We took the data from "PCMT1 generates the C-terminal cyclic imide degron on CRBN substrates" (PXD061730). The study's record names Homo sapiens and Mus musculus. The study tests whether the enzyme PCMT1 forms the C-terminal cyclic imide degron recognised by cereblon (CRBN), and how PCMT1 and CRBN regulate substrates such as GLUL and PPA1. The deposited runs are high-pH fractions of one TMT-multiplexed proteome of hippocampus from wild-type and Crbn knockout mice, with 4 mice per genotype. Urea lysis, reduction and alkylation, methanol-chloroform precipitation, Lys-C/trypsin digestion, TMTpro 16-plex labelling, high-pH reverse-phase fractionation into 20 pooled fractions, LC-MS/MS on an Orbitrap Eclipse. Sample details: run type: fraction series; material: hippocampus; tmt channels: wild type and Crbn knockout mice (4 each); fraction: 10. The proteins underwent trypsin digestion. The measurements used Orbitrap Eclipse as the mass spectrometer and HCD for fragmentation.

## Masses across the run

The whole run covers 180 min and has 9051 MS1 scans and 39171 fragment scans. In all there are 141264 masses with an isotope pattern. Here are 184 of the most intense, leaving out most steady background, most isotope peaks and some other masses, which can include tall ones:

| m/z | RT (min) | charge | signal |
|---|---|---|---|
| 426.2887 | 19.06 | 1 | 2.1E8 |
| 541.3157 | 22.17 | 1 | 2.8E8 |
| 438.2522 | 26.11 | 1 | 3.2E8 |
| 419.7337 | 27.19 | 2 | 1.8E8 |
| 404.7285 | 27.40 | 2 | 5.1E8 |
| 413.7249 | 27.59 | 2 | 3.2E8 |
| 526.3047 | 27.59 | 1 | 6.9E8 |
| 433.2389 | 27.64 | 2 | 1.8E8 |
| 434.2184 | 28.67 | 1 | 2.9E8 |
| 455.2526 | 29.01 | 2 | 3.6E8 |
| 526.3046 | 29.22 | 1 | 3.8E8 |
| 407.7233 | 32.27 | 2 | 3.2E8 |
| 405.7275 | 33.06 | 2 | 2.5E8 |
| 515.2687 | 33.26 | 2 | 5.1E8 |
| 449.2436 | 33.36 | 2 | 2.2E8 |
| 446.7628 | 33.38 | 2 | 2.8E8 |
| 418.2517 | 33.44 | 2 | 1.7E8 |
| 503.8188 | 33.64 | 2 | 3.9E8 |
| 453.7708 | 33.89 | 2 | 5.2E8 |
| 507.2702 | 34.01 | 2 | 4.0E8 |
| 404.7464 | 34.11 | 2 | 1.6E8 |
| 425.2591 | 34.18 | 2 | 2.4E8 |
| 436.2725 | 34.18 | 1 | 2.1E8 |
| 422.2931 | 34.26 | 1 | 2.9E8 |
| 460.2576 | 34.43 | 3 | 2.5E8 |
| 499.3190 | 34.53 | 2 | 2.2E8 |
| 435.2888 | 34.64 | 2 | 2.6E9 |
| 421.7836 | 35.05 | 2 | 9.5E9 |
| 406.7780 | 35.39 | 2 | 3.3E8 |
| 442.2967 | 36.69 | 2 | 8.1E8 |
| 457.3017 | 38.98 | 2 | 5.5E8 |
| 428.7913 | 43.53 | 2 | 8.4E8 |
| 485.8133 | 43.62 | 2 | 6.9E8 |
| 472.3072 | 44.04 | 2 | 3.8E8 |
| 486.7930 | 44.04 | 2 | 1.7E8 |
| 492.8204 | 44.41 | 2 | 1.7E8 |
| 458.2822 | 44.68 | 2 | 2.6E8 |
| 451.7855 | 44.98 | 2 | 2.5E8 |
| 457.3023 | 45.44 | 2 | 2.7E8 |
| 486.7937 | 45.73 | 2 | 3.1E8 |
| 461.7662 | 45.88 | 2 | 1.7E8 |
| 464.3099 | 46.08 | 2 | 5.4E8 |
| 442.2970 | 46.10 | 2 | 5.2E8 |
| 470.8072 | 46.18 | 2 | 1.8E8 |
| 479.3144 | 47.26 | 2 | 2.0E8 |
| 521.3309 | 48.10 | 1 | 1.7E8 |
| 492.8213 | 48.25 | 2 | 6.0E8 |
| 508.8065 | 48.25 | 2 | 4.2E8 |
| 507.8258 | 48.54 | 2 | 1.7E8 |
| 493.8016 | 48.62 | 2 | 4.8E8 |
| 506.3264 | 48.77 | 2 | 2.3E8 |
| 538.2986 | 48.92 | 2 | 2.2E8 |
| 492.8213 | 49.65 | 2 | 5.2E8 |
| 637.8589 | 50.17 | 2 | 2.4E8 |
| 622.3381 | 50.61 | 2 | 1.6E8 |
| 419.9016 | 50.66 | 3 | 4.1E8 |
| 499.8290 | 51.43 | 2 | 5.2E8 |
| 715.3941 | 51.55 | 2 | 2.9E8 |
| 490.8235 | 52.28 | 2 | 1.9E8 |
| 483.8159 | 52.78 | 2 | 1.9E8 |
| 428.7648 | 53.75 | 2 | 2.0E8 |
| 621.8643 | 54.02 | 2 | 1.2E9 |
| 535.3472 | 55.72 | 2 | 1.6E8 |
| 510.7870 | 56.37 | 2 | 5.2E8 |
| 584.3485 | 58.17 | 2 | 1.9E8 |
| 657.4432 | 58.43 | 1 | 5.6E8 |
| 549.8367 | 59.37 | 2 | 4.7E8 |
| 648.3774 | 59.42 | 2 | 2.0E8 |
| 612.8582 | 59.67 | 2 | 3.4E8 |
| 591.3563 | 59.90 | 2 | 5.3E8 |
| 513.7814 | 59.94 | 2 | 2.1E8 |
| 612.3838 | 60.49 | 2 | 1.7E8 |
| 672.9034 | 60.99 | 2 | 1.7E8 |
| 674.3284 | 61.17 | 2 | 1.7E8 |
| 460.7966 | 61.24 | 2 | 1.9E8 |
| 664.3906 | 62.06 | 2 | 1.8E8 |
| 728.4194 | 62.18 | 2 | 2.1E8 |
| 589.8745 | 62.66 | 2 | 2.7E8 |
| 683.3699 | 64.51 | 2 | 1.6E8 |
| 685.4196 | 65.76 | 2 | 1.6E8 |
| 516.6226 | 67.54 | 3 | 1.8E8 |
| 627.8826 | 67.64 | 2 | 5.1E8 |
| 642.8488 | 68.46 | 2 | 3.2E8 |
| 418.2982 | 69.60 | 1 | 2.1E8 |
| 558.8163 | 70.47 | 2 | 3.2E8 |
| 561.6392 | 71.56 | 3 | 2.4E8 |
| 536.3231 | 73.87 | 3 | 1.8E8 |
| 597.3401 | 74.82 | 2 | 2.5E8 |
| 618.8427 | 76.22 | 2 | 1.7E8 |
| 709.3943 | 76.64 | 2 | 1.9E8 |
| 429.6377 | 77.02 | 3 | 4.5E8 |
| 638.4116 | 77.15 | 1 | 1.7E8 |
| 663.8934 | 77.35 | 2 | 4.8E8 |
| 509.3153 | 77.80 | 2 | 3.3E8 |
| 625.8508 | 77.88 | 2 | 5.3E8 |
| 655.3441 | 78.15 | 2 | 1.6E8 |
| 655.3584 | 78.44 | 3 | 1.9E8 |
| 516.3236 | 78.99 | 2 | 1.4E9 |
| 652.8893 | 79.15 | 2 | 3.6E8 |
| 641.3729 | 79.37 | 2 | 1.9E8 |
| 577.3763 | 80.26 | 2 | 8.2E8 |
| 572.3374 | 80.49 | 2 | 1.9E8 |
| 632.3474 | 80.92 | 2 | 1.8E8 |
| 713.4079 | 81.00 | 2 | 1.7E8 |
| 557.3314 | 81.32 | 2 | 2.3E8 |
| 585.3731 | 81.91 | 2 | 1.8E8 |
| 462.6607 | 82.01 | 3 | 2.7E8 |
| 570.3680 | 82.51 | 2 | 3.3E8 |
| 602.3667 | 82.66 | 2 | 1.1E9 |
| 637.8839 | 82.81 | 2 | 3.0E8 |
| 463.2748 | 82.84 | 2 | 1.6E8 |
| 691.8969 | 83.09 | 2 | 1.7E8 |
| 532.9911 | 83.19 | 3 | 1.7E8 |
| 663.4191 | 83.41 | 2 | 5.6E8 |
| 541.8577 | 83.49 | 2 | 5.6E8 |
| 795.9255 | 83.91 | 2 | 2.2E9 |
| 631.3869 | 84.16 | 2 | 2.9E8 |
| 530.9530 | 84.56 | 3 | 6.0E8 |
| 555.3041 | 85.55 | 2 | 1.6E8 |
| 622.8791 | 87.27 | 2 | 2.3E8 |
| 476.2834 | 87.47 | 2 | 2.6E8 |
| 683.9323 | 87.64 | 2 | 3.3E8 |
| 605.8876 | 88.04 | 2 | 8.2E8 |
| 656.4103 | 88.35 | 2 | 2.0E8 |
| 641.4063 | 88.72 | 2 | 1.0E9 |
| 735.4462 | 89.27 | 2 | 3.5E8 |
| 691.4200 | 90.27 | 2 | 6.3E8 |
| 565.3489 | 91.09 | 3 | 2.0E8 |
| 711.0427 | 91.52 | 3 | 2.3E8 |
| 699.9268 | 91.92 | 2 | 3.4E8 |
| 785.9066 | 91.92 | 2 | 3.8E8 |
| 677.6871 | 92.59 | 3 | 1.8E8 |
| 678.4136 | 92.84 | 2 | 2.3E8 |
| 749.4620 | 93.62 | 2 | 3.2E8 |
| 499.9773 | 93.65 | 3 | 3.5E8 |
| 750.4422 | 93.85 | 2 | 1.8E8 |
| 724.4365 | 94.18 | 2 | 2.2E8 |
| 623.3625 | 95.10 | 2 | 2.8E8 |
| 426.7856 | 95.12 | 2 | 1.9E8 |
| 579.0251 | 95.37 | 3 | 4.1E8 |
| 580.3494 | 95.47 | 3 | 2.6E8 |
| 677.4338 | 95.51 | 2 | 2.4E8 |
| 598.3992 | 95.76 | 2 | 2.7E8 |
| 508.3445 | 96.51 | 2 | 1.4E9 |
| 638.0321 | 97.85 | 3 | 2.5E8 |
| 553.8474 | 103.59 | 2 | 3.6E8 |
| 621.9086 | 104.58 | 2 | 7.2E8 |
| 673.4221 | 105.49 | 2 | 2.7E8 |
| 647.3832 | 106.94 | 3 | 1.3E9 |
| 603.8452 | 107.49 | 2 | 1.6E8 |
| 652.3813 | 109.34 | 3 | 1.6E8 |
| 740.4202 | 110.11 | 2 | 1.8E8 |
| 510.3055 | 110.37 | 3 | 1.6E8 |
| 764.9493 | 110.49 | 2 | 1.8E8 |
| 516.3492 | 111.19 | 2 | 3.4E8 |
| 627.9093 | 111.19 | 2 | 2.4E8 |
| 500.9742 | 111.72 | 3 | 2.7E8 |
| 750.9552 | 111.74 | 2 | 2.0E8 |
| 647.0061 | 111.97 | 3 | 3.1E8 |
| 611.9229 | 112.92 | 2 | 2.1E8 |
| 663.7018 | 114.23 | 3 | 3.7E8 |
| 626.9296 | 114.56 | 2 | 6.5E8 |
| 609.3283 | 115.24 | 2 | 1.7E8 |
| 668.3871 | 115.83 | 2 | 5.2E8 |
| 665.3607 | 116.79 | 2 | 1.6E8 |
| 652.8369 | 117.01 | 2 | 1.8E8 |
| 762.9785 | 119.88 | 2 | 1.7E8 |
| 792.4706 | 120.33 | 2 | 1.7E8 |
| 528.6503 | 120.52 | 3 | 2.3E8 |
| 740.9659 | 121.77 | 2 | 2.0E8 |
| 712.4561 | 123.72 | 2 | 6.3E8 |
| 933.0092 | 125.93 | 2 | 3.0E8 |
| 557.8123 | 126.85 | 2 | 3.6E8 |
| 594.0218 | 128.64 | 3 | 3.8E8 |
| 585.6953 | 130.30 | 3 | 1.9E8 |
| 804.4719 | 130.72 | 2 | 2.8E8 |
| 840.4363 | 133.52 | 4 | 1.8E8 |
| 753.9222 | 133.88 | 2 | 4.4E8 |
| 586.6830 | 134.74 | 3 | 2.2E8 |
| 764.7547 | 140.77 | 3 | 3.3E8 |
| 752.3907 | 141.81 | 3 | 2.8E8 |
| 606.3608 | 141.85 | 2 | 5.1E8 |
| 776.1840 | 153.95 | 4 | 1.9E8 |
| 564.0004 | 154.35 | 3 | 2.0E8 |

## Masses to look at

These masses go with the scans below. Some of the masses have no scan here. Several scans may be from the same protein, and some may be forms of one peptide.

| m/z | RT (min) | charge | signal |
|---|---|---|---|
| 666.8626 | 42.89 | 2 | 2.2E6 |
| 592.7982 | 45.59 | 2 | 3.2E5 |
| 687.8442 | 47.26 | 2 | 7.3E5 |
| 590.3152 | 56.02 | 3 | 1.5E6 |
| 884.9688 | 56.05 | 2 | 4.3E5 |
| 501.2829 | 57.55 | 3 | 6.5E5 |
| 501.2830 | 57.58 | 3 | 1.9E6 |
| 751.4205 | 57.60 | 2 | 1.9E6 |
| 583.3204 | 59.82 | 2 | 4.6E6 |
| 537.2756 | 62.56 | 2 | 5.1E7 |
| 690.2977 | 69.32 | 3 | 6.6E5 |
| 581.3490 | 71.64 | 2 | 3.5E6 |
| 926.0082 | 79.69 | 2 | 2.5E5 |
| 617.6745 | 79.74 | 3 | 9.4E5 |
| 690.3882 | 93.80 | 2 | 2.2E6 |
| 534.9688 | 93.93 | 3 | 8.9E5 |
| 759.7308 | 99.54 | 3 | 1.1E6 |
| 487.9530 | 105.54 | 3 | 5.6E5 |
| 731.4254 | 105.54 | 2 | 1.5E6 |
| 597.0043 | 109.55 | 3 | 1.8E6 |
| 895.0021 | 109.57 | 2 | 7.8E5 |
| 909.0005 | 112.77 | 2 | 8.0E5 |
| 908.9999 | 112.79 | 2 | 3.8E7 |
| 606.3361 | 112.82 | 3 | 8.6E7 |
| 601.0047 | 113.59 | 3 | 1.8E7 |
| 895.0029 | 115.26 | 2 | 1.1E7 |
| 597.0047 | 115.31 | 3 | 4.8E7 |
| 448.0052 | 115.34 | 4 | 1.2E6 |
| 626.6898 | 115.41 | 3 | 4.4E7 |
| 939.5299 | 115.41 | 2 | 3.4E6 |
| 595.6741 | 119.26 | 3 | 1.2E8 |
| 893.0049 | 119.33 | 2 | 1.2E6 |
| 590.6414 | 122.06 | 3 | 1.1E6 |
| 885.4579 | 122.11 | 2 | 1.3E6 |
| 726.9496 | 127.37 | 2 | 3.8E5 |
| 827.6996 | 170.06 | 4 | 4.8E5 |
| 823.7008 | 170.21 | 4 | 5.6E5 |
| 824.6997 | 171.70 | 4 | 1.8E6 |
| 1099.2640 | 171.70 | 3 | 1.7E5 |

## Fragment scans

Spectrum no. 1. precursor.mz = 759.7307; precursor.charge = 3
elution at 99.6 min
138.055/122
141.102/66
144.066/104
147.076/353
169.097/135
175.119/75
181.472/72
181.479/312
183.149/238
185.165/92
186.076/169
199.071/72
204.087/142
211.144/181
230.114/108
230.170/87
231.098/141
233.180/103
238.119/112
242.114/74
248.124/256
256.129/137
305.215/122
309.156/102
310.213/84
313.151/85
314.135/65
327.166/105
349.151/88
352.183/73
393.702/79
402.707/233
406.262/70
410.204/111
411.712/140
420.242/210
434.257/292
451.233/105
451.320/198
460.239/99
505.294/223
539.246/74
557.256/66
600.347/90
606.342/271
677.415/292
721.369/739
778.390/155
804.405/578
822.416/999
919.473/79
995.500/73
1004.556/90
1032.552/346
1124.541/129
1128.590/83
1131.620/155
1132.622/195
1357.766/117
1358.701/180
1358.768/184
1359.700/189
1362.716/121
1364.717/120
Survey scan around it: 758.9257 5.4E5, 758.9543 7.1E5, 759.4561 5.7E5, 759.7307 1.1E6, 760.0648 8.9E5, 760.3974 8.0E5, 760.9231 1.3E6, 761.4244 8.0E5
Best hit: [TMTpro]-EATDTPIVIQPASATETTQ
Conf.: firm
Assignments: int. PA-CO at 141.102, y1+ at 147.076, int. PA at 169.097, int. PI-CO at 183.149, int. PI at 211.144, y2-H2O+ at 230.114, y2-NH3+ at 231.098, int. PAS-H2O at 238.119, y2+ at 248.124, int. PAS at 256.129, cleaved tag at 305.215, int. PIV at 310.213, int. DTP at 314.135, int. PASA at 327.166, a1+ at 406.262, b1+ at 434.257, b2+ at 505.294, int. PASATE at 557.256, b3+ at 606.342, b4+ at 721.369, b5-H2O+ at 804.405, b5+ at 822.416, b6+ at 919.473, a7+ at 1004.556, b7+ at 1032.552, b8+ at 1131.620, b8+ isotope at 1132.622

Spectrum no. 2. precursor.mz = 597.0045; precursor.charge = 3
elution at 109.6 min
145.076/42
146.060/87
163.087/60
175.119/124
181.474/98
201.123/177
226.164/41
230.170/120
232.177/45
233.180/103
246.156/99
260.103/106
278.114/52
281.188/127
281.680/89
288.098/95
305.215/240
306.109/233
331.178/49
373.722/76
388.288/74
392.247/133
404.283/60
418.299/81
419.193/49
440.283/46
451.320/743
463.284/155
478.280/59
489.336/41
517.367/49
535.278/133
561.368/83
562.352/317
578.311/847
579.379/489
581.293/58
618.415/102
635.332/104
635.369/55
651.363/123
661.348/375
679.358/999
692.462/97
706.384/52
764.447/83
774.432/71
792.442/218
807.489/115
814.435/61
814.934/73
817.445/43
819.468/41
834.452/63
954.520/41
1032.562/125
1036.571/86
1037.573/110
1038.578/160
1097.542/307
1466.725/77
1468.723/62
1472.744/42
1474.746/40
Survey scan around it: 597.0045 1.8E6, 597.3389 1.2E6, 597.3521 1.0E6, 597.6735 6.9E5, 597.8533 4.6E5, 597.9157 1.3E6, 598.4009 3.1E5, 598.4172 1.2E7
Best hit: [TMTpro]-SADTLW[Trp->Kynurenin]DIQK[TMTpro]
Conf.: good
Assignments: y1++ at 226.164, int. W[Trp->Kynurenin]D-CO at 278.114, y2-NH3++ at 281.680, cleaved tag at 305.215, int. W[Trp->Kynurenin]D at 306.109, b1+ at 392.247, int. LW[Trp->Kynurenin]D at 419.193, y1+ at 451.320, b2+ at 463.284, y2-H2O+ at 561.368, y2-NH3+ at 562.352, b3+ at 578.311, y2+ at 579.379, a4+ at 651.363, b4-H2O+ at 661.348, b4+ at 679.358, y3+ at 692.462, a5+ at 764.447, b5-H2O+ at 774.432, b5+ at 792.442, y4+ at 807.489, b7+ at 1097.542

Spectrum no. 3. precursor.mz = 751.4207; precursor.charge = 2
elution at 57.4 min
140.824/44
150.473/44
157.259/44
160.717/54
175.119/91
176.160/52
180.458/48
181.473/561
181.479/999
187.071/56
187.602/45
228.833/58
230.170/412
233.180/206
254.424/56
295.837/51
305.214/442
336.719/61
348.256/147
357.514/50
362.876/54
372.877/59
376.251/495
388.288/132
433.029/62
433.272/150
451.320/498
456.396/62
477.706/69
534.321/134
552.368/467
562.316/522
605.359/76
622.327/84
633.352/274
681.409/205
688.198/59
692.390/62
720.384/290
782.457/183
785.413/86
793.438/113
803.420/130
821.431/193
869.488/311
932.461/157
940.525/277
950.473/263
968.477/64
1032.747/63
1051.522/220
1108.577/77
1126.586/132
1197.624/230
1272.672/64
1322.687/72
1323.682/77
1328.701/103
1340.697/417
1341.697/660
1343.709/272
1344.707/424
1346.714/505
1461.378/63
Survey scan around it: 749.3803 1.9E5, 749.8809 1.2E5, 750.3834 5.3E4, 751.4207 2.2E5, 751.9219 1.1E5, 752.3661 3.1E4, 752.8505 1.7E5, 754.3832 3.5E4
Best hit: [TMTpro]-AGEASTETK[TMTpro]
Conf.: firm
Assignments: int. GE at 187.071, cleaved tag at 305.214, a1+ at 348.256, b1+ at 376.251, b2+ at 433.272, y1+ at 451.320, a3+ at 534.321, y2+ at 552.368, b3+ at 562.316, a4+ at 605.359, b4+ at 633.352, y3+ at 681.409, a5+ at 692.390, b5+ at 720.384, y4+ at 782.457, a6+ at 793.438, b6-H2O+ at 803.420, b6+ at 821.431, y5+ at 869.488, b7-H2O+ at 932.461, y6+ at 940.525, b7+ at 950.473, b8+ at 1051.522, y8-H2O+ at 1108.577, y8+ at 1126.586

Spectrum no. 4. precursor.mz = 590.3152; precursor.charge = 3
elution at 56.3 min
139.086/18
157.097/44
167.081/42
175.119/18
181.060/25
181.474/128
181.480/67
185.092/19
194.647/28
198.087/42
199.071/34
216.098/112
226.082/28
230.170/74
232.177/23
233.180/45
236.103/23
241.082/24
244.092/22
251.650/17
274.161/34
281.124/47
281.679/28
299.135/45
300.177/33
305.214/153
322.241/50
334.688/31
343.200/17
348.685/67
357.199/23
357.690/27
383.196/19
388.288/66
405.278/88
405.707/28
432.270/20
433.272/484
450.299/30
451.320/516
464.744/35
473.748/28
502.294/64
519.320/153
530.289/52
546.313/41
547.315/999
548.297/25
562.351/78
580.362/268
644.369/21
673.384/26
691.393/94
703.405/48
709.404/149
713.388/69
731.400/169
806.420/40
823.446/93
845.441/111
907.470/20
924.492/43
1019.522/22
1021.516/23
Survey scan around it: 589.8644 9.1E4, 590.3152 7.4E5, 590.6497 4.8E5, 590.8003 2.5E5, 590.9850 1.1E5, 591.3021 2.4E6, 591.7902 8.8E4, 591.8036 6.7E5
Best hit: [TMTpro]-QNPSNTNEEK[TMTpro]
Conf.: firm
Assignments: int. PS-CO at 157.097, int. PS-H2O at 167.081, int. PS at 185.092, int. NT-H2O at 198.087, int. NT at 216.098, int. NE-H2O at 226.082, int. NE at 244.092, int. NPS-H2O at 281.124, y2-H2O++ at 281.679, int. NPS at 299.135, cleaved tag at 305.214, a1+ at 405.278, b1+ at 433.272, y1+ at 451.320, a2+ at 519.320, b2-NH3+ at 530.289, b2+ at 547.315, y2-H2O+ at 562.351, y2+ at 580.362, b3+ at 644.369, y3-H2O+ at 691.393, a4+ at 703.405, y3+ at 709.404, b4-H2O+ at 713.388, b4+ at 731.400, y4-NH3+ at 806.420, y4+ at 823.446, b5+ at 845.441, y5-NH3+ at 907.470, y5+ at 924.492, y6-NH3+ at 1021.516

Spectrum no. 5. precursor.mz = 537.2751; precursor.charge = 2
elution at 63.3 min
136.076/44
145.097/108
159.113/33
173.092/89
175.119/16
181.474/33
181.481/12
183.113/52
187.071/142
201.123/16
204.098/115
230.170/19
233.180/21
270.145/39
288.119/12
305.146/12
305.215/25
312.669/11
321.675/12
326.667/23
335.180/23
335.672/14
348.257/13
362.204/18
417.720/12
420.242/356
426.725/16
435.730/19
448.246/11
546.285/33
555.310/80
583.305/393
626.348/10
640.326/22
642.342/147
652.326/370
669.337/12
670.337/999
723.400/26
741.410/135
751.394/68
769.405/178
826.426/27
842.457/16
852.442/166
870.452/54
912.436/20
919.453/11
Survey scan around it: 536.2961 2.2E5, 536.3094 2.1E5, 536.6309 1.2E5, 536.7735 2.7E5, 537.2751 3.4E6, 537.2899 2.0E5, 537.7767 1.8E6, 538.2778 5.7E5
Best hit: [TMTpro]-DYSVTAN
Conf.: good
Assignments: Y immonium at 136.076, int. TA-CO at 145.097, int. TA at 173.092, int. VT-H2O at 183.113, y2-NH3+ at 187.071, int. VT at 201.123, y2+ at 204.098, y3-NH3+ at 288.119, y3+ at 305.146, cleaved tag at 305.215, b1+ at 420.242, a2+ at 555.310, b2+ at 583.305, a3+ at 642.342, b3-H2O+ at 652.326, b3+ at 670.337, a4+ at 741.410, b4-H2O+ at 751.394, b4+ at 769.405, a5+ at 842.457, b5-H2O+ at 852.442, b5+ at 870.452

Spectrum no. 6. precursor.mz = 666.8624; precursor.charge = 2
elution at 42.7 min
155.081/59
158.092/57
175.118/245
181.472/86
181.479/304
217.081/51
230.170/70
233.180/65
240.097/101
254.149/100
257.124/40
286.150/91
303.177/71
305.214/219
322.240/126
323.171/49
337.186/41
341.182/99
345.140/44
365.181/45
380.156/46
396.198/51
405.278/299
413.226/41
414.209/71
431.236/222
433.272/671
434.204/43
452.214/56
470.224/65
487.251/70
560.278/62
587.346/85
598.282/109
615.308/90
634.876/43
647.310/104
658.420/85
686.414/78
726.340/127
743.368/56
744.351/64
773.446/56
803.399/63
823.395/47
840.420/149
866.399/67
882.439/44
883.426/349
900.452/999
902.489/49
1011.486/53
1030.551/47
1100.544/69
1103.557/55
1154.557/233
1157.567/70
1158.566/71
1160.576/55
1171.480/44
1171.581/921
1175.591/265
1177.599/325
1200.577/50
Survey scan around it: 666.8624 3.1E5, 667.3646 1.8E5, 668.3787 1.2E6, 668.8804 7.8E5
Best hit: [TMTpro]-QPGVSEQQR
Conf.: firm
Assignments: int. PG at 155.081, y1-NH3+ at 158.092, y1+ at 175.118, int. SE at 217.081, int. PGV at 254.149, int. QQ at 257.124, y2-NH3+ at 286.150, y2+ at 303.177, cleaved tag at 305.214, int. PGVS at 341.182, int. SEQ at 345.140, y6-NH3++ at 365.181, a1+ at 405.278, y3-H2O+ at 413.226, y3-NH3+ at 414.209, y3+ at 431.236, b1+ at 433.272, int. PGVSE at 470.224, y4+ at 560.278, b3+ at 587.346, int. PGVSEQ at 598.282, y5+ at 647.310, a4+ at 658.420, b4+ at 686.414, b5+ at 773.446, y7+ at 803.399, y8-H2O+ at 882.439, y8-NH3+ at 883.426, y8+ at 900.452, b6+ at 902.489, b7+ at 1030.551

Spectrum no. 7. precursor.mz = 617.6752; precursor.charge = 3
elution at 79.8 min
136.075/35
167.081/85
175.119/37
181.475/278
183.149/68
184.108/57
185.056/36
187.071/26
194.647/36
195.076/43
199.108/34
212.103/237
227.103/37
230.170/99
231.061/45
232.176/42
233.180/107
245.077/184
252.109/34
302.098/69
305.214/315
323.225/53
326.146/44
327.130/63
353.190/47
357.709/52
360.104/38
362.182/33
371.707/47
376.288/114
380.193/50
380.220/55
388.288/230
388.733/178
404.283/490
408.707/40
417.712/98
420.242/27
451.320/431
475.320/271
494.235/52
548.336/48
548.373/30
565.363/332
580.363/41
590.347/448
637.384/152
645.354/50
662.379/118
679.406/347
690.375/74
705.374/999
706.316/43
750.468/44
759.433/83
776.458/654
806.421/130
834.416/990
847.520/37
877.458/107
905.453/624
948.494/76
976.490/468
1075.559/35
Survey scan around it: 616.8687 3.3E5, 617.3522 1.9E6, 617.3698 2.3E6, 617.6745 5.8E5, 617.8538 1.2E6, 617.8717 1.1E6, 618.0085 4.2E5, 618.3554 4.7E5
Best hit: [TMTpro]-VADDEAAVPNNK[TMTpro]
Conf.: firm
Assignments: int. PN-CO at 184.108, int. AD at 187.071, int. PN at 212.103, int. DD at 231.061, int. DE at 245.077, int. ADD at 302.098, cleaved tag at 305.214, int. PNN at 326.146, int. DDE at 360.104, a1+ at 376.288, y4-NH3++ at 380.220, y4++ at 388.733, b1+ at 404.283, y1+ at 451.320, b2+ at 475.320, y2-NH3+ at 548.336, y2+ at 565.363, b3+ at 590.347, y3-NH3+ at 662.379, y3+ at 679.406, b4+ at 705.374, y4-NH3+ at 759.433, y4+ at 776.458, a5+ at 806.421, b5+ at 834.416, a6+ at 877.458, b6+ at 905.453, a7+ at 948.494, b7+ at 976.490, b8+ at 1075.559

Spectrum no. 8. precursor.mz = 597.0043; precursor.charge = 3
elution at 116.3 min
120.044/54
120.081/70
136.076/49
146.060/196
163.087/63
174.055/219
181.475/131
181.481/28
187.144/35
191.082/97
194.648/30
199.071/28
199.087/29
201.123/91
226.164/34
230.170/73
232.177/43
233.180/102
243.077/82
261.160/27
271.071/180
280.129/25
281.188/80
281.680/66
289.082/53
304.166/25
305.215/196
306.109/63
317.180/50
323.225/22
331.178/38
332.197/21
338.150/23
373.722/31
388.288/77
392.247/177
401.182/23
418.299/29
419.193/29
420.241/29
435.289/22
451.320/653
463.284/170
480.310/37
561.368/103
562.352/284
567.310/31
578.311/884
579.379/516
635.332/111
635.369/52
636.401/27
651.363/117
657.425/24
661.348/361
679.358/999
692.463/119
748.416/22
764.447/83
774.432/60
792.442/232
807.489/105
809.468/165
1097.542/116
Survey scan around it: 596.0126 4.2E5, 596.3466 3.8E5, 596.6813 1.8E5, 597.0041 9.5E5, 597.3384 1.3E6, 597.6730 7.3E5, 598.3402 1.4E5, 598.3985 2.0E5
The same precursor as scan 2, but 7 min later. The peaks in common include that scan's b4+, b5+, b7+, y1+, y1++, y2+, y3+ and y4+.
Best hit: [TMTpro]-SADTLW[Trp->Kynurenin]DIQK[TMTpro]
Conf.: good
Assignments: y1++ at 226.164, y2-NH3++ at 281.680, int. LW[Trp->Kynurenin] at 304.166, cleaved tag at 305.215, int. W[Trp->Kynurenin]D at 306.109, b1+ at 392.247, int. LW[Trp->Kynurenin]D at 419.193, a2+ at 435.289, y1+ at 451.320, b2+ at 463.284, y2-H2O+ at 561.368, y2-NH3+ at 562.352, b3+ at 578.311, y2+ at 579.379, a4+ at 651.363, b4-H2O+ at 661.348, b4+ at 679.358, y3+ at 692.463, a5+ at 764.447, b5-H2O+ at 774.432, b5+ at 792.442, y4+ at 807.489, b7+ at 1097.542

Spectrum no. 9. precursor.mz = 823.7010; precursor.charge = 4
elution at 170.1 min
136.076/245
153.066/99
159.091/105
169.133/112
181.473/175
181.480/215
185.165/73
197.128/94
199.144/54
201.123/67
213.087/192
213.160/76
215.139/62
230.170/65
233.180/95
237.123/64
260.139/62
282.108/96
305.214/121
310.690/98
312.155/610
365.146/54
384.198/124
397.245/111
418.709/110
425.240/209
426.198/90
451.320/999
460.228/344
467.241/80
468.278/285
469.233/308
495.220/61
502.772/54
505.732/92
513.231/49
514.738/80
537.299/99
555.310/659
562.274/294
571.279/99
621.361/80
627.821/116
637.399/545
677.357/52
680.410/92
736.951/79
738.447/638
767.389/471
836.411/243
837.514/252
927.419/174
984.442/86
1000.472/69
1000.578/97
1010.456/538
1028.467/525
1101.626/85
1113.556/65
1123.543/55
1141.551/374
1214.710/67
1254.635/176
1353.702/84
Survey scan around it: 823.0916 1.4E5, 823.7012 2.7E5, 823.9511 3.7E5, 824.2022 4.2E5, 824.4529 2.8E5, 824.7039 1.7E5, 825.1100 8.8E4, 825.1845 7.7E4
Best hit: [TMTpro]-YSPDC[Carbamidomethyl]TIIVVSNPVDILTYVTWK[TMTpro]
Conf.: firm
Assignments: Y immonium at 136.076, W immonium at 159.091, int. PV-CO at 169.133, int. IV-CO at 185.165, int. PV at 197.128, int. VV at 199.144, int. VT at 201.123, int. PD at 213.087, int. IV at 213.160, int. TI at 215.139, cleaved tag at 305.214, y2-NH3++ at 310.690, int. PVD at 312.155, int. PVDI at 425.240, int. NPVD at 426.198, y1+ at 451.320, b1+ at 468.278, b2-H2O+ at 537.299, b2+ at 555.310, y2+ at 637.399, y3+ at 738.447, b4+ at 767.389, y4+ at 837.514, b5+ at 927.419, a6+ at 1000.472, y5+ at 1000.578, b6-H2O+ at 1010.456, b6+ at 1028.467, y6+ at 1101.626, a7+ at 1113.556, b7-H2O+ at 1123.543, b7+ at 1141.551, y7+ at 1214.710, b8+ at 1254.635, b9+ at 1353.702

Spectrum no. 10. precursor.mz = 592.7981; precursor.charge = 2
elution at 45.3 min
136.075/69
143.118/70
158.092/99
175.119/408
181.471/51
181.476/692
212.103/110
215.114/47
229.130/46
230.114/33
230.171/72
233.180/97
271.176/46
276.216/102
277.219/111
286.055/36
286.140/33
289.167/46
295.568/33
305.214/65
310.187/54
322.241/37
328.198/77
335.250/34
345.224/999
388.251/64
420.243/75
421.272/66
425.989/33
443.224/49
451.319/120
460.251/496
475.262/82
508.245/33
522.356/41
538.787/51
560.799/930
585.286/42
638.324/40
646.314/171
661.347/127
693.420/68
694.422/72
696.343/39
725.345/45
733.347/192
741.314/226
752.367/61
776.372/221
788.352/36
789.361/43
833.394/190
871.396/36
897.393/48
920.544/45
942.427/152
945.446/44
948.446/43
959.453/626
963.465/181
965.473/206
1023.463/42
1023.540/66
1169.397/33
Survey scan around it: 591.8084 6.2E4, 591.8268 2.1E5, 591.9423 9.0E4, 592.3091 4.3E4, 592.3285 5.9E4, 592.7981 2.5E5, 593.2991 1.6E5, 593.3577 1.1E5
Best hit: [TMTpro]-M[Oxidation]SADDGIR
Conf.: good
Assignments: y1-NH3+ at 158.092, y1+ at 175.119, y2-NH3+ at 271.176, int. DGI at 286.140, cleaved tag at 305.214, y3-NH3+ at 328.198, y3+ at 345.224, y4-NH3+ at 443.224, y4+ at 460.251, prec-CH4SO++ at 560.799, y6+ at 646.314, b4-CH4SO+ at 661.347, b4+ at 725.345, y7+ at 733.347, b5-CH4SO+ at 776.372, b6-CH4SO+ at 833.394, b6+ at 897.393

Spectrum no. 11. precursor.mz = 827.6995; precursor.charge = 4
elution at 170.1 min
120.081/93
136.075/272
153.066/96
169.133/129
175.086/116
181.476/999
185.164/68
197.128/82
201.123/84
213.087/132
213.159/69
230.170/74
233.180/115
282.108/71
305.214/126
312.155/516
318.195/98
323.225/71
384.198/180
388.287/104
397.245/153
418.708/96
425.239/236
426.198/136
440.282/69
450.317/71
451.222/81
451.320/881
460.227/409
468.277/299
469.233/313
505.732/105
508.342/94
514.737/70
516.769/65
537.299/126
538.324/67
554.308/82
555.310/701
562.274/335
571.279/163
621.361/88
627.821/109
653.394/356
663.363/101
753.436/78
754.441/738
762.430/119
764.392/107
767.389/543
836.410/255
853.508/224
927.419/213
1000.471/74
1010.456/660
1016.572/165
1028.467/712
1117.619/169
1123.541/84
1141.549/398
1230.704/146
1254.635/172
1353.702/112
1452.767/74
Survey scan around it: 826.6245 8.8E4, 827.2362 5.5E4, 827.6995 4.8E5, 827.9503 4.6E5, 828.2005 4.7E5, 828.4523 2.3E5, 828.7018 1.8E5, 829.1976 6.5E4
Compared with scan 9, this peptide measures about 15.99 Da heavier. Shared peaks include that scan's b2+, b4+, b5+, b6+, b7+, b8+, b9+ and y1+. Moved by the same mass: scan 9's y2+ to 653.394, y3+ to 754.441, y4+ to 853.508, y5+ to 1016.572, y6+ to 1117.619.
Best hit: [TMTpro]-YSPDC[Carbamidomethyl]TIIVVSNPVDILTYVTW[Oxidation]K[TMTpro]
Conf.: good
Assignments: Y immonium at 136.075, int. PV-CO at 169.133, int. IV-CO at 185.164, int. PV at 197.128, int. VT at 201.123, int. PD at 213.087, int. IV at 213.159, cleaved tag at 305.214, int. PVD at 312.155, int. PVDI at 425.239, int. NPVD at 426.198, a1+ at 440.282, y1+ at 451.320, b1+ at 468.277, b2-H2O+ at 537.299, int. PVDIL at 538.324, b2+ at 555.310, y2+ at 653.394, y3+ at 754.441, b4+ at 767.389, y4+ at 853.508, b5+ at 927.419, a6+ at 1000.471, b6-H2O+ at 1010.456, y5+ at 1016.572, b6+ at 1028.467, y6+ at 1117.619, b7-H2O+ at 1123.541, b7+ at 1141.549, y7+ at 1230.704, b8+ at 1254.635, b9+ at 1353.702, b10+ at 1452.767

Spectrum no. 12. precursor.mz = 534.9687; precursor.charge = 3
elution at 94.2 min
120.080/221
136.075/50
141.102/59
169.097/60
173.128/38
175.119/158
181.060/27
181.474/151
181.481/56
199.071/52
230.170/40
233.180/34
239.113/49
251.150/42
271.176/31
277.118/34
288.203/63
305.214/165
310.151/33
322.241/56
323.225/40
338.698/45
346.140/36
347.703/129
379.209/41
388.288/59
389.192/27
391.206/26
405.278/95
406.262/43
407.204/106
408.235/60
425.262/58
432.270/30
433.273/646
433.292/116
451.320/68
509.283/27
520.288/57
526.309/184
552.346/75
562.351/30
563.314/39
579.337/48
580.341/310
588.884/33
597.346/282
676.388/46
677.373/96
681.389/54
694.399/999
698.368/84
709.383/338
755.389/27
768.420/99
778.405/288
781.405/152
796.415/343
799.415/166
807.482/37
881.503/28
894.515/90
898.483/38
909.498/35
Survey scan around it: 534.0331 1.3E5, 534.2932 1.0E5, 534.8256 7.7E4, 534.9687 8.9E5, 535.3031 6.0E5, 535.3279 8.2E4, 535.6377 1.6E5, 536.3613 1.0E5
Best hit: [TMTpro]-QFESLPATHIR
Conf.: firm
Assignments: F immonium at 120.080, int. PA-CO at 141.102, int. PA at 169.097, y1+ at 175.119, int. TH at 239.113, int. HI at 251.150, y2-NH3+ at 271.176, int. FE at 277.118, y2+ at 288.203, cleaved tag at 305.214, int. ATH at 310.151, y6-H2O++ at 338.698, y6++ at 347.703, a1+ at 405.278, int. PATH at 407.204, y3-NH3+ at 408.235, y3+ at 425.262, b1+ at 433.273, y4-NH3+ at 509.283, int. PATHI at 520.288, y4+ at 526.309, a2+ at 552.346, b2-NH3+ at 563.314, y5-H2O+ at 579.337, b2+ at 580.341, y5+ at 597.346, y6-H2O+ at 676.388, y6-NH3+ at 677.373, a3+ at 681.389, y6+ at 694.399, b3+ at 709.383, a4+ at 768.420, b4-H2O+ at 778.405, b4+ at 796.415, y7+ at 807.482, a5+ at 881.503, y8+ at 894.515, b5+ at 909.498

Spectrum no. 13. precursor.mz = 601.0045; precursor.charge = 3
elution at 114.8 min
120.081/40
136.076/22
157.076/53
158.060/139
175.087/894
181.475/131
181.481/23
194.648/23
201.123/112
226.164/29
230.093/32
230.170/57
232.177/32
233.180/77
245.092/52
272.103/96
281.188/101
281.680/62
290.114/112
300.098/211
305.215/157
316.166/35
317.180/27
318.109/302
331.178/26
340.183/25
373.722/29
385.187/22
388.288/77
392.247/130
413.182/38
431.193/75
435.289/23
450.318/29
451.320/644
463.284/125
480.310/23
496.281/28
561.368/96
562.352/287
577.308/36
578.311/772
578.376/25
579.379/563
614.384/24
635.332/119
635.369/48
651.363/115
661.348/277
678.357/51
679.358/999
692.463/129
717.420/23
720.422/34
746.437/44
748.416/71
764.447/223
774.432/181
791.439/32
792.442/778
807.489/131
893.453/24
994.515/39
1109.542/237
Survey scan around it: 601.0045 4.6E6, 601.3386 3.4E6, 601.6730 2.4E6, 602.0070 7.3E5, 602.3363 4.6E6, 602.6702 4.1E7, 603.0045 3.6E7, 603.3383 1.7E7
Against scan 2, the neutral mass is about 12.00 Da heavier. Recurring here: that scan's b3+, b4+, b5+, y1+, y1++, y2+, y3+ and y4+. Shifted by that mass: that scan's b7+ to 1109.542.
Best hit: [TMTpro]-SADTLW[Oxidation]DIQK[TMTpro]
Conf.: good
Assignments: y1++ at 226.164, y2-NH3++ at 281.680, int. W[Oxidation]D-CO at 290.114, cleaved tag at 305.215, int. LW[Oxidation] at 316.166, int. W[Oxidation]D at 318.109, b1+ at 392.247, int. LW[Oxidation]D at 431.193, a2+ at 435.289, y1+ at 451.320, b2+ at 463.284, y5-H2O++ at 496.281, y2-H2O+ at 561.368, y2-NH3+ at 562.352, b3+ at 578.311, y2+ at 579.379, a4+ at 651.363, b4-H2O+ at 661.348, b4+ at 679.358, y3+ at 692.463, a5+ at 764.447, b5-H2O+ at 774.432, b5+ at 792.442, y4+ at 807.489, b6+ at 994.515, b7+ at 1109.542

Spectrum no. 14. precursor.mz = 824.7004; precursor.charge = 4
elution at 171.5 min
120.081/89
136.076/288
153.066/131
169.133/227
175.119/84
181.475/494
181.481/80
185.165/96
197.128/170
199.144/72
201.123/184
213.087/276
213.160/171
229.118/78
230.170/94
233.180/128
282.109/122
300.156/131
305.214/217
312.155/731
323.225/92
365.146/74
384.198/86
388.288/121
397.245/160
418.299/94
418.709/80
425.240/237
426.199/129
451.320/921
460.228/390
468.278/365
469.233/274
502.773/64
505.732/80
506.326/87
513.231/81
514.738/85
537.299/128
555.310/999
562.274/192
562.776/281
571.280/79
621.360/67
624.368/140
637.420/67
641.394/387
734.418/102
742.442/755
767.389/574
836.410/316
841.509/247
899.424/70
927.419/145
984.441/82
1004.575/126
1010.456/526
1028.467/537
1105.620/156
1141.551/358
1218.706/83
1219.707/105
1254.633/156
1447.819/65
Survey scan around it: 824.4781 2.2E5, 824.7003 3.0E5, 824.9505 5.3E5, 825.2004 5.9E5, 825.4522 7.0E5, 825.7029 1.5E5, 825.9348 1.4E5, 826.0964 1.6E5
Relative to scan 9, the neutral mass is about 4.00 Da heavier. Shared peaks include scan 9's b1+, b2+, b4+, b5+, b6+, b7+, b8+ and y1+. Shifted by that mass: scan 9's y2+ to 641.394, y3+ to 742.442, y4+ to 841.509, y5+ to 1004.575, y6+ to 1105.620.
Best hit: [TMTpro]-YSPDC[Carbamidomethyl]TIIVVSNPVDILTYVTW[Trp->Kynurenin]K[TMTpro]
Conf.: good
Assignments: Y immonium at 136.076, int. PV-CO at 169.133, int. IV-CO at 185.165, int. PV at 197.128, int. VV at 199.144, int. VT at 201.123, int. PD at 213.087, int. IV at 213.160, int. DI at 229.118, cleaved tag at 305.214, int. PVD at 312.155, int. PVDI at 425.240, int. NPVD at 426.199, y1+ at 451.320, b1+ at 468.278, b2-H2O+ at 537.299, b2+ at 555.310, a3+ at 624.368, y2+ at 641.394, y3+ at 742.442, b4+ at 767.389, y4+ at 841.509, a5+ at 899.424, b5+ at 927.419, y5+ at 1004.575, b6-H2O+ at 1010.456, b6+ at 1028.467, y6+ at 1105.620, b7+ at 1141.551, y7+ at 1218.706, y7+ isotope at 1219.707, b8+ at 1254.633

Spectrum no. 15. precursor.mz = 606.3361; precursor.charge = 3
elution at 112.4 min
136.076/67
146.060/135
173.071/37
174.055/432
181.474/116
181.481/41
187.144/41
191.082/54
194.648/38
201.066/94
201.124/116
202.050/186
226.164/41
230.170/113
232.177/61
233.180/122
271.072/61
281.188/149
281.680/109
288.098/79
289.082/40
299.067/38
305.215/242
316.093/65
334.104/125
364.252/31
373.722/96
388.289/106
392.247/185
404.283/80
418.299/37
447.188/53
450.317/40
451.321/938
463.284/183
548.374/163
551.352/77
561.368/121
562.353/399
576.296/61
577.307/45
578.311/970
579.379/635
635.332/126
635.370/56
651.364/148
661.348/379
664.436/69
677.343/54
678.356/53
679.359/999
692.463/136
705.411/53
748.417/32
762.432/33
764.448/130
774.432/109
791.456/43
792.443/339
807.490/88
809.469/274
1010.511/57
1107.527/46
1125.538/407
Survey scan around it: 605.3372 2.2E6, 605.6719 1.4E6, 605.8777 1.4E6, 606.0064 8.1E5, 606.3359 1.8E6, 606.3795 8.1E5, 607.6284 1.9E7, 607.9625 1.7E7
Against scan 13, this peptide measures about 15.99 Da heavier. The peaks in common include that scan's b3+, b4+, b5+, y1+, y1++, y2+, y3+ and y4+. Moved by the same mass: that scan's b6+ to 1010.511, b7+ to 1125.538.
Best hit: [TMTpro]-SADTLW[Dioxidation]DIQK[TMTpro]
Conf.: good
Assignments: y1++ at 226.164, y2-NH3++ at 281.680, cleaved tag at 305.215, int. W[Dioxidation]D at 334.104, a1+ at 364.252, b1+ at 392.247, int. LW[Dioxidation]D at 447.188, y1+ at 451.321, b2+ at 463.284, y2-H2O+ at 561.368, y2-NH3+ at 562.353, b3+ at 578.311, y2+ at 579.379, a4+ at 651.364, b4-H2O+ at 661.348, b4+ at 679.359, y3+ at 692.463, a5+ at 764.448, b5-H2O+ at 774.432, b5+ at 792.443, y4+ at 807.490, b6+ at 1010.511, b7-H2O+ at 1107.527, b7+ at 1125.538

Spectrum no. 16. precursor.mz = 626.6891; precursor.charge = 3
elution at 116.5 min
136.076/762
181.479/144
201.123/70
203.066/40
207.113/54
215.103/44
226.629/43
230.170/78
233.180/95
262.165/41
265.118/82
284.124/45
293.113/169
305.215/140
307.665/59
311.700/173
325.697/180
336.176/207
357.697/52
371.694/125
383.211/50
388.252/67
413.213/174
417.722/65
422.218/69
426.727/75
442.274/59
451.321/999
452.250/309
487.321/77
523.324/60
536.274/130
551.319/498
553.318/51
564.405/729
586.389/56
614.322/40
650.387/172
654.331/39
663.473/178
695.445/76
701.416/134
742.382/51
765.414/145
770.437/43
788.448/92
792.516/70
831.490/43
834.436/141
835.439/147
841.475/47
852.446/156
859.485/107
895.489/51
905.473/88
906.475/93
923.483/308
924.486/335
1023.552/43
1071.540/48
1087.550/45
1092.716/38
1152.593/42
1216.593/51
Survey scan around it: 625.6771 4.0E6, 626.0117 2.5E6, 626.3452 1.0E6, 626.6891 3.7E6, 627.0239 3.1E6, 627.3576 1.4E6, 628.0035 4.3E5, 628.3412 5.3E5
Best hit: [TMTpro]-M[Oxidation]VVDSAYEVIK[TMTpro]
Conf.: firm
Assignments: Y immonium at 136.076, int. DS at 203.066, int. VD at 215.103, int. YE-CO at 265.118, int. YE at 293.113, cleaved tag at 305.215, y4-NH3++ at 388.252, y1+ at 451.321, b1+ at 452.250, b2-CH4SO+ at 487.321, a2+ at 523.324, b2+ at 551.319, y2+ at 564.405, b3-CH4SO+ at 586.389, b3+ at 650.387, y3+ at 663.473, b4-CH4SO+ at 701.416, b4+ at 765.414, b5-CH4SO+ at 788.448, y4+ at 792.516, b5-H2O+ at 834.436, b5-H2O+ isotope at 835.439, b5+ at 852.446, b6-CH4SO+ at 859.485, a6+ at 895.489, b6-H2O+ at 905.473, b6-H2O+ isotope at 906.475, b6+ at 923.483, b6+ isotope at 924.486
Likely interfering peptide: [TMTpro]-HGDGATLDIMLK[TMTpro], charge 3, m/z 627.02; its peaks: b3+ at 614.322, y3+ at 695.445, b5+ at 742.382, b8+ at 1071.540

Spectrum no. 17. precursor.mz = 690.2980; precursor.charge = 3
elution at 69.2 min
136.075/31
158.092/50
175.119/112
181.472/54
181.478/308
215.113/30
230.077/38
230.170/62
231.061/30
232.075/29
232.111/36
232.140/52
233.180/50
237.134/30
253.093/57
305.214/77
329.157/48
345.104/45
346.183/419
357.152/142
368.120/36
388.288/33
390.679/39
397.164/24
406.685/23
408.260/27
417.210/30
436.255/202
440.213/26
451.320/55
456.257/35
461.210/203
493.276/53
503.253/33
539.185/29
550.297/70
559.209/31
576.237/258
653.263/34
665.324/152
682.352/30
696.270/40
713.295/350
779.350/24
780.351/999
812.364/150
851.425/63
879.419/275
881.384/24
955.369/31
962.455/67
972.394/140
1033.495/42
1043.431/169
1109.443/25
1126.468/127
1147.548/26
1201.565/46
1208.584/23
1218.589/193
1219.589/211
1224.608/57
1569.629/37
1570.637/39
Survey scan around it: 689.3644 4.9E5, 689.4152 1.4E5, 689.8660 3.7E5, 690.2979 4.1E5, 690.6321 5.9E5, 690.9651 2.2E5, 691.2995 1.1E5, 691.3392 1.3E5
Best hit: [TMTpro]-MGGDDVM[Oxidation]AC[Carbamidomethyl]VHDDNGR
Conf.: firm
Assignments: y1-NH3+ at 158.092, y1+ at 175.119, y2-NH3+ at 215.113, int. DN at 230.077, int. DD at 231.061, int. AC[Carbamidomethyl] at 232.075, y2+ at 232.140, int. VH at 237.134, int. HD at 253.093, cleaved tag at 305.214, y3-NH3+ at 329.157, int. DDN at 345.104, y3+ at 346.183, y6++ at 357.152, int. HDD at 368.120, int. C[Carbamidomethyl]VH at 397.164, y7++ at 406.685, a1+ at 408.260, b1+ at 436.255, y4+ at 461.210, b2+ at 493.276, b3+ at 550.297, y5-NH3+ at 559.209, y5+ at 576.237, b4+ at 665.324, y6-NH3+ at 696.270, y6+ at 713.295, b5+ at 780.351, y7+ at 812.364, a6+ at 851.425, b6+ at 879.419, y8-NH3+ at 955.369, b7-CH4SO+ at 962.455, y8+ at 972.394, b8-CH4SO+ at 1033.495, y9+ at 1043.431, y10-CH4SO+ at 1126.468, y15-CH4SO+ at 1569.629, y15-CH4SO+ isotope at 1570.637

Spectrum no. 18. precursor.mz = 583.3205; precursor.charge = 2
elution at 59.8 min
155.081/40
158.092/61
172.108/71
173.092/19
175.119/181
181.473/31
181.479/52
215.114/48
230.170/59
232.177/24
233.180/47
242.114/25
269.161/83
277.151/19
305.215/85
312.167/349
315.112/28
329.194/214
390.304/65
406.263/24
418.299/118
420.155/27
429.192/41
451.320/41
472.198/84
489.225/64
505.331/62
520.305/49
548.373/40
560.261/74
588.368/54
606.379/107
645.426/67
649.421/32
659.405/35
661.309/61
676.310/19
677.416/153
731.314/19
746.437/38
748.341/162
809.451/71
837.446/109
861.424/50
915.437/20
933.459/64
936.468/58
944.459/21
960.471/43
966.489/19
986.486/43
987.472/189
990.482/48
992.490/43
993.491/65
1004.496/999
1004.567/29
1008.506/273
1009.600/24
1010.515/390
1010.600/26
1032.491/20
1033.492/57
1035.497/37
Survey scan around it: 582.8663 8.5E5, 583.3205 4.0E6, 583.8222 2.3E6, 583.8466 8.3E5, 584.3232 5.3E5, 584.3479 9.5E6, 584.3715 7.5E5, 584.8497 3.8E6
Best hit: [TMTpro]-LSTAC[Carbamidomethyl]PGR
Conf.: firm
Assignments: y1-NH3+ at 158.092, y1+ at 175.119, y2-NH3+ at 215.114, cleaved tag at 305.215, y3-NH3+ at 312.167, int. C[Carbamidomethyl]PG at 315.112, y3+ at 329.194, a1+ at 390.304, b1+ at 418.299, int. STAC[Carbamidomethyl] at 420.155, y4-NH3+ at 472.198, y4+ at 489.225, b2+ at 505.331, y5+ at 560.261, b3-H2O+ at 588.368, b3+ at 606.379, a4+ at 649.421, b4-H2O+ at 659.405, y6+ at 661.309, b4+ at 677.416, y7-NH3+ at 731.314, y7+ at 748.341, a5+ at 809.451, b5+ at 837.446

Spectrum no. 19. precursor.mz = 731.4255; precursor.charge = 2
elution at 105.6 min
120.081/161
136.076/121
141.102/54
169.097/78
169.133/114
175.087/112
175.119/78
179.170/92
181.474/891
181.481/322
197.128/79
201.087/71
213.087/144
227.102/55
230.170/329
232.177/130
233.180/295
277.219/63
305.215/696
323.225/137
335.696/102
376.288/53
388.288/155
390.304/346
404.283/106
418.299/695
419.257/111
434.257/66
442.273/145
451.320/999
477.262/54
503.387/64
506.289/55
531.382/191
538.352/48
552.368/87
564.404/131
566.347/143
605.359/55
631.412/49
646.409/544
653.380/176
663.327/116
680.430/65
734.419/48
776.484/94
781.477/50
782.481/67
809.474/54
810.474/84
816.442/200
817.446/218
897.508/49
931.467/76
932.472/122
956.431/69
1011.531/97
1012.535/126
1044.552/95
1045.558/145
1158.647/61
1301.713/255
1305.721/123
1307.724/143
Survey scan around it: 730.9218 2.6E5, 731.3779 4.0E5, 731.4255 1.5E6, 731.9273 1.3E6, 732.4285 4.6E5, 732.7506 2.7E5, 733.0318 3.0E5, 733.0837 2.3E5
Best hit: [TMTpro]-LLDYSDK[TMTpro]
Conf.: good
Runners-up: [TMTpro]-ILDYSDK[TMTpro] - speculative
Assignments (best match): Y immonium at 136.076, cleaved tag at 305.215, a1+ at 390.304, b1+ at 418.299, y1+ at 451.320, a2+ at 503.387, b2+ at 531.382, y2+ at 566.347, b3+ at 646.409, y3+ at 653.380, a4+ at 781.477, b4+ at 809.474, y4+ at 816.442, y5+ at 931.467, b6+ at 1011.531, y6+ at 1044.552

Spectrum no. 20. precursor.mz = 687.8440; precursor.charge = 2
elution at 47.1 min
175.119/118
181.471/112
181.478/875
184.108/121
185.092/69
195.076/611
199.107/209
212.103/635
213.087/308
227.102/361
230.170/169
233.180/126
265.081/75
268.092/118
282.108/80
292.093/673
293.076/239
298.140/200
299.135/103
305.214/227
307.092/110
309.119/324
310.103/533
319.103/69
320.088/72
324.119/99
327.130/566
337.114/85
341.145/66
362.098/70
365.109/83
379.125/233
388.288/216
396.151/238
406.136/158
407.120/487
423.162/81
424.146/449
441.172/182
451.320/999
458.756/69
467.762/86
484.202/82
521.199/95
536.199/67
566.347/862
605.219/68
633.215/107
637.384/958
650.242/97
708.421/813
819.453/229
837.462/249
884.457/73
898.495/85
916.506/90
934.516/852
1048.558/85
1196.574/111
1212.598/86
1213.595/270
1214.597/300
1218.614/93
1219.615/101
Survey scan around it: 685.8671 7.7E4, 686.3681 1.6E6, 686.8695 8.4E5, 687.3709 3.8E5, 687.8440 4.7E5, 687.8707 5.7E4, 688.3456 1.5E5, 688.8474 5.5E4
Best hit: NPDNPEAADK[TMTpro]
Conf.: firm
Assignments: a2+ at 184.108, int. PD-CO at 185.092, b2-NH3+ at 195.076, int. PE-CO at 199.107, b2+ at 212.103, int. PD at 213.087, int. PE at 227.102, int. PEA at 298.140, a3+ at 299.135, cleaved tag at 305.214, b3-H2O+ at 309.119, b3-NH3+ at 310.103, b3+ at 327.130, int. NPE at 341.145, b4-H2O+ at 423.162, b4-NH3+ at 424.146, b4+ at 441.172, y1+ at 451.320, y6-H2O++ at 458.756, y6++ at 467.762, int. PEAAD at 484.202, b5-NH3+ at 521.199, y2+ at 566.347, y3+ at 637.384, b6-NH3+ at 650.242, y4+ at 708.421, y5-H2O+ at 819.453, y5+ at 837.462, y6-H2O+ at 916.506, y6+ at 934.516, y7+ at 1048.558

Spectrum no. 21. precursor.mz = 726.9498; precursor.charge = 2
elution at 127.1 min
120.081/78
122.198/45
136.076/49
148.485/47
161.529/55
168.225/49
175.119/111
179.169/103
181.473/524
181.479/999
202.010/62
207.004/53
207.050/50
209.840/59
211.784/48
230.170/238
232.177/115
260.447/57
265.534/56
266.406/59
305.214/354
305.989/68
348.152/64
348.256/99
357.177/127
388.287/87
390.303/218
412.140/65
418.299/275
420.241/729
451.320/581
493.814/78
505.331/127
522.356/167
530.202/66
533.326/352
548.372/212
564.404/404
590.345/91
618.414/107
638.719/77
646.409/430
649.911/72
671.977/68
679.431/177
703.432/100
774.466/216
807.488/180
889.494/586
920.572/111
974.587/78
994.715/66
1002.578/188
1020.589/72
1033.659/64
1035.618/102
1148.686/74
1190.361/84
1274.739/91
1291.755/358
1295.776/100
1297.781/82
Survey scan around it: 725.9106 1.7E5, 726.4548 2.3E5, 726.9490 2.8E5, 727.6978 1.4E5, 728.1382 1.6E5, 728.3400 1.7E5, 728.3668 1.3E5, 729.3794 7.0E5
Best hit: [TMTpro]-DLLQDLK[TMTpro]
Conf.: good
Runners-up: [TMTpro]-DILQDLK[TMTpro] - speculative
Assignments (best match): cleaved tag at 305.214, int. LQD at 357.177, b1+ at 420.241, y1+ at 451.320, a2+ at 505.331, b2+ at 533.326, y2+ at 564.404, a3+ at 618.414, b3+ at 646.409, y3+ at 679.431, b4+ at 774.466, y4+ at 807.488, b5+ at 889.494, y5+ at 920.572, a6+ at 974.587, b6+ at 1002.578, y6+ at 1033.659

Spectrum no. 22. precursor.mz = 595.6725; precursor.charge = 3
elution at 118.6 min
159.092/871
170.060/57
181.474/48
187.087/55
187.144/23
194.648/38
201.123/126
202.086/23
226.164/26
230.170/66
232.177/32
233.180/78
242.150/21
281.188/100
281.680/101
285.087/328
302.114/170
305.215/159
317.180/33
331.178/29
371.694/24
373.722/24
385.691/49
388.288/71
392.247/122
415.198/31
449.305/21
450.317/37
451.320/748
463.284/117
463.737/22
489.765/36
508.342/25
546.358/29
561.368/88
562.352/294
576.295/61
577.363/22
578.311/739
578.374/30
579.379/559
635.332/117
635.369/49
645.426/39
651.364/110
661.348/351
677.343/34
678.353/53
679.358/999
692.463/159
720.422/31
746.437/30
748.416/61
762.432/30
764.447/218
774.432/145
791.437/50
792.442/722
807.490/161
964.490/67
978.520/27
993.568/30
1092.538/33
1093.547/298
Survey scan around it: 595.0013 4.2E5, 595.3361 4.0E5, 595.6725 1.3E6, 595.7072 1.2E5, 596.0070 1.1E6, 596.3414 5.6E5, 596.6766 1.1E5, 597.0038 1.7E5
Against scan 8, the neutral mass is about 4.00 Da lighter. Shared peaks include that scan's b3+, b4+, b5+, y1+, y1++, y2+, y3+ and y4+. Moved by the same mass: that scan's b7+ to 1093.547.
Best hit: [TMTpro]-SADTLWDIQK[TMTpro]
Conf.: firm
Assignments: W immonium at 159.092, y1++ at 226.164, int. IQ at 242.150, y2-NH3++ at 281.680, int. WD at 302.114, cleaved tag at 305.215, b1+ at 392.247, int. LWD at 415.198, y1+ at 451.320, b2+ at 463.284, y2-H2O+ at 561.368, y2-NH3+ at 562.352, b3+ at 578.311, y2+ at 579.379, a4+ at 651.364, b4-H2O+ at 661.348, b4+ at 679.358, y3+ at 692.463, a5+ at 764.447, b5-H2O+ at 774.432, b5+ at 792.442, y4+ at 807.490, b6+ at 978.520, y5+ at 993.568, b7+ at 1093.547

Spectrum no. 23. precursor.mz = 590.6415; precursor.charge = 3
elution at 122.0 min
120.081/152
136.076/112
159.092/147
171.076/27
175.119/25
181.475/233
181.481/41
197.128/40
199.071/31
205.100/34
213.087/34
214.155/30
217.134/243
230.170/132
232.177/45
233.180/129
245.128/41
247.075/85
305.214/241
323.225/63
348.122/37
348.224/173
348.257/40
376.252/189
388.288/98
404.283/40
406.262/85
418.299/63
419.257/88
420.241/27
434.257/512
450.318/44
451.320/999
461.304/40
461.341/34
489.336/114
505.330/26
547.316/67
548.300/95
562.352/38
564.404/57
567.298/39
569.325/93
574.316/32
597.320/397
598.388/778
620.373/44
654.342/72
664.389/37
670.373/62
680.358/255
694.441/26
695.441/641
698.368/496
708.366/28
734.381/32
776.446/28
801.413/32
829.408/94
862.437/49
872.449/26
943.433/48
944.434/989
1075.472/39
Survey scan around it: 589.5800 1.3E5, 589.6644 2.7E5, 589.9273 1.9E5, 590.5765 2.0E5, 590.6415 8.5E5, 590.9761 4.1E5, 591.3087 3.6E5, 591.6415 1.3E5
Best hit: [TMTpro]-EYTMDMPFK[TMTpro]
Conf.: firm
Assignments: F immonium at 120.081, Y immonium at 136.076, int. PF-CO at 217.134, int. PF at 245.128, int. MD at 247.075, cleaved tag at 305.214, int. TMD at 348.122, y3++ at 348.224, a1+ at 406.262, b1+ at 434.257, y1+ at 451.320, a2+ at 569.325, b2+ at 597.320, y2+ at 598.388, a3+ at 670.373, b3-H2O+ at 680.358, y3+ at 695.441, b3+ at 698.368, a4+ at 801.413, b4+ at 829.408, b5+ at 944.434, b6+ at 1075.472

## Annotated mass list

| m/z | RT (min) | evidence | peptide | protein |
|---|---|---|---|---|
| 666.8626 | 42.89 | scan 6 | [TMTpro]-QPGVSEQQR | Mta2 |
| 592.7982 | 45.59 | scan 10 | [TMTpro]-M[Oxidation]SADDGIR | Sntb2 |
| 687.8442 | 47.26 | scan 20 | NPDNPEAADK[TMTpro] | Dnajc5 |
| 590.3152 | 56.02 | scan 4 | [TMTpro]-QNPSNTNEEK[TMTpro] | Wbp4 |
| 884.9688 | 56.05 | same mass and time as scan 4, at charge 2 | [TMTpro]-QNPSNTNEEK[TMTpro] | Wbp4 |
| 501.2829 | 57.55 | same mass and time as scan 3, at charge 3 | [TMTpro]-AGEASTETK[TMTpro] | Wbp4 |
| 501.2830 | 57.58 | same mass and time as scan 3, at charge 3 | [TMTpro]-AGEASTETK[TMTpro] | Wbp4 |
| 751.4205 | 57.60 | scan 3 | [TMTpro]-AGEASTETK[TMTpro] | Wbp4 |
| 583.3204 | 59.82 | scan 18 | [TMTpro]-LSTAC[Carbamidomethyl]PGR | Cse1l |
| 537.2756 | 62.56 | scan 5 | [TMTpro]-DYSVTAN | Ldhb |
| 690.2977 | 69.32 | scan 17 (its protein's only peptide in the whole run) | [TMTpro]-MGGDDVM[Oxidation]AC[Carbamidomethyl]VHDDNGR | Frrs1l (rests on one peptide) |
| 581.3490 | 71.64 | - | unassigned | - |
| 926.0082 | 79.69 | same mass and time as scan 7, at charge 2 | [TMTpro]-VADDEAAVPNNK[TMTpro] | Ldhb |
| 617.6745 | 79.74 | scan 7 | [TMTpro]-VADDEAAVPNNK[TMTpro] | Ldhb |
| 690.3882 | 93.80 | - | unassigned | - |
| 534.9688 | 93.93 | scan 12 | [TMTpro]-QFESLPATHIR | Mta2 |
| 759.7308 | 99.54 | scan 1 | [TMTpro]-EATDTPIVIQPASATETTQ | Dnajc5 |
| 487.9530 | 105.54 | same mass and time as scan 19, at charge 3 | [TMTpro]-LLDYSDK[TMTpro] | Lrrc40 |
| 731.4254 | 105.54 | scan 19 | [TMTpro]-LLDYSDK[TMTpro] | Lrrc40 |
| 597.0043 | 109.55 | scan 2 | [TMTpro]-SADTLW[Trp->Kynurenin]DIQK[TMTpro] | Ldhb |
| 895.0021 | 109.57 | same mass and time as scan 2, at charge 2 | [TMTpro]-SADTLW[Trp->Kynurenin]DIQK[TMTpro] | Ldhb |
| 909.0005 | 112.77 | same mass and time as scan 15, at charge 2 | [TMTpro]-SADTLW[Dioxidation]DIQK[TMTpro] | Ldhb |
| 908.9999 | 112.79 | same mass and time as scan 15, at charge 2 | [TMTpro]-SADTLW[Dioxidation]DIQK[TMTpro] | Ldhb |
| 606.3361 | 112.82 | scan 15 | [TMTpro]-SADTLW[Dioxidation]DIQK[TMTpro] | Ldhb |
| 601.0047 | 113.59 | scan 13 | [TMTpro]-SADTLW[Oxidation]DIQK[TMTpro] | Ldhb |
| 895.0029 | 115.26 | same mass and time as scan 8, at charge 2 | [TMTpro]-SADTLW[Trp->Kynurenin]DIQK[TMTpro] | Ldhb |
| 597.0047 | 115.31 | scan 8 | [TMTpro]-SADTLW[Trp->Kynurenin]DIQK[TMTpro] | Ldhb |
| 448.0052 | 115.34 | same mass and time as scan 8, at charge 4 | [TMTpro]-SADTLW[Trp->Kynurenin]DIQK[TMTpro] | Ldhb |
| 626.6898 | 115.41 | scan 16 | [TMTpro]-M[Oxidation]VVDSAYEVIK[TMTpro] | Ldhb |
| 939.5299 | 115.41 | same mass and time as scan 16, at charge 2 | [TMTpro]-M[Oxidation]VVDSAYEVIK[TMTpro] | Ldhb |
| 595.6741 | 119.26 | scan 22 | [TMTpro]-SADTLWDIQK[TMTpro] | Ldhb |
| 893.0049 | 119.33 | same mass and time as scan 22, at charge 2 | [TMTpro]-SADTLWDIQK[TMTpro] | Ldhb |
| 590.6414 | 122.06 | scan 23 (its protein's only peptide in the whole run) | [TMTpro]-EYTMDMPFK[TMTpro] | Serpinb9 (rests on one peptide) |
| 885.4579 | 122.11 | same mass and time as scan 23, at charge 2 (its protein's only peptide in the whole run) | [TMTpro]-EYTMDMPFK[TMTpro] | Serpinb9 (rests on one peptide) |
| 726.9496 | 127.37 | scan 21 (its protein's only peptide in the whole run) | [TMTpro]-DLLQDLK[TMTpro] | Cdc73 (or a close relative) (rests on one peptide) |
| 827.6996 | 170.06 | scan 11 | [TMTpro]-YSPDC[Carbamidomethyl]TIIVVSNPVDILTYVTW[Oxidation]K[TMTpro] | Ldhb |
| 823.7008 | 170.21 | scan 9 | [TMTpro]-YSPDC[Carbamidomethyl]TIIVVSNPVDILTYVTWK[TMTpro] | Ldhb |
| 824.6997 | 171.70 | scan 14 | [TMTpro]-YSPDC[Carbamidomethyl]TIIVVSNPVDILTYVTW[Trp->Kynurenin]K[TMTpro] | Ldhb |
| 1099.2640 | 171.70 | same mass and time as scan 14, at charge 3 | [TMTpro]-YSPDC[Carbamidomethyl]TIIVVSNPVDILTYVTW[Trp->Kynurenin]K[TMTpro] | Ldhb |

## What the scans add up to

- Scans 1 and 20: 2 peptides of DnaJ homolog subfamily C member 5 (Dnajc5, P60904). These scans cover residues 47-56 and 165-183 of its 198 residues.
- Scans 2, 5, 7, 8, 9, 11, 13, 14, 15, 16 and 22: 5 peptides of L-lactate dehydrogenase B chain (Ldhb, P16125). These scans cover residues 12-23, 83-89, 128-150, 234-244 and 320-329 of its 334 residues.
- Scans 3 and 4: 2 peptides of WW domain-binding protein 4 (Wbp4, Q61048). These scans cover residues 237-245 and 275-284 of its 376 residues.
- Scans 6 and 12: 2 peptides of Metastasis-associated protein MTA2 (Mta2, Q9R190). These scans cover residues 72-80 and 93-103 of its 668 residues.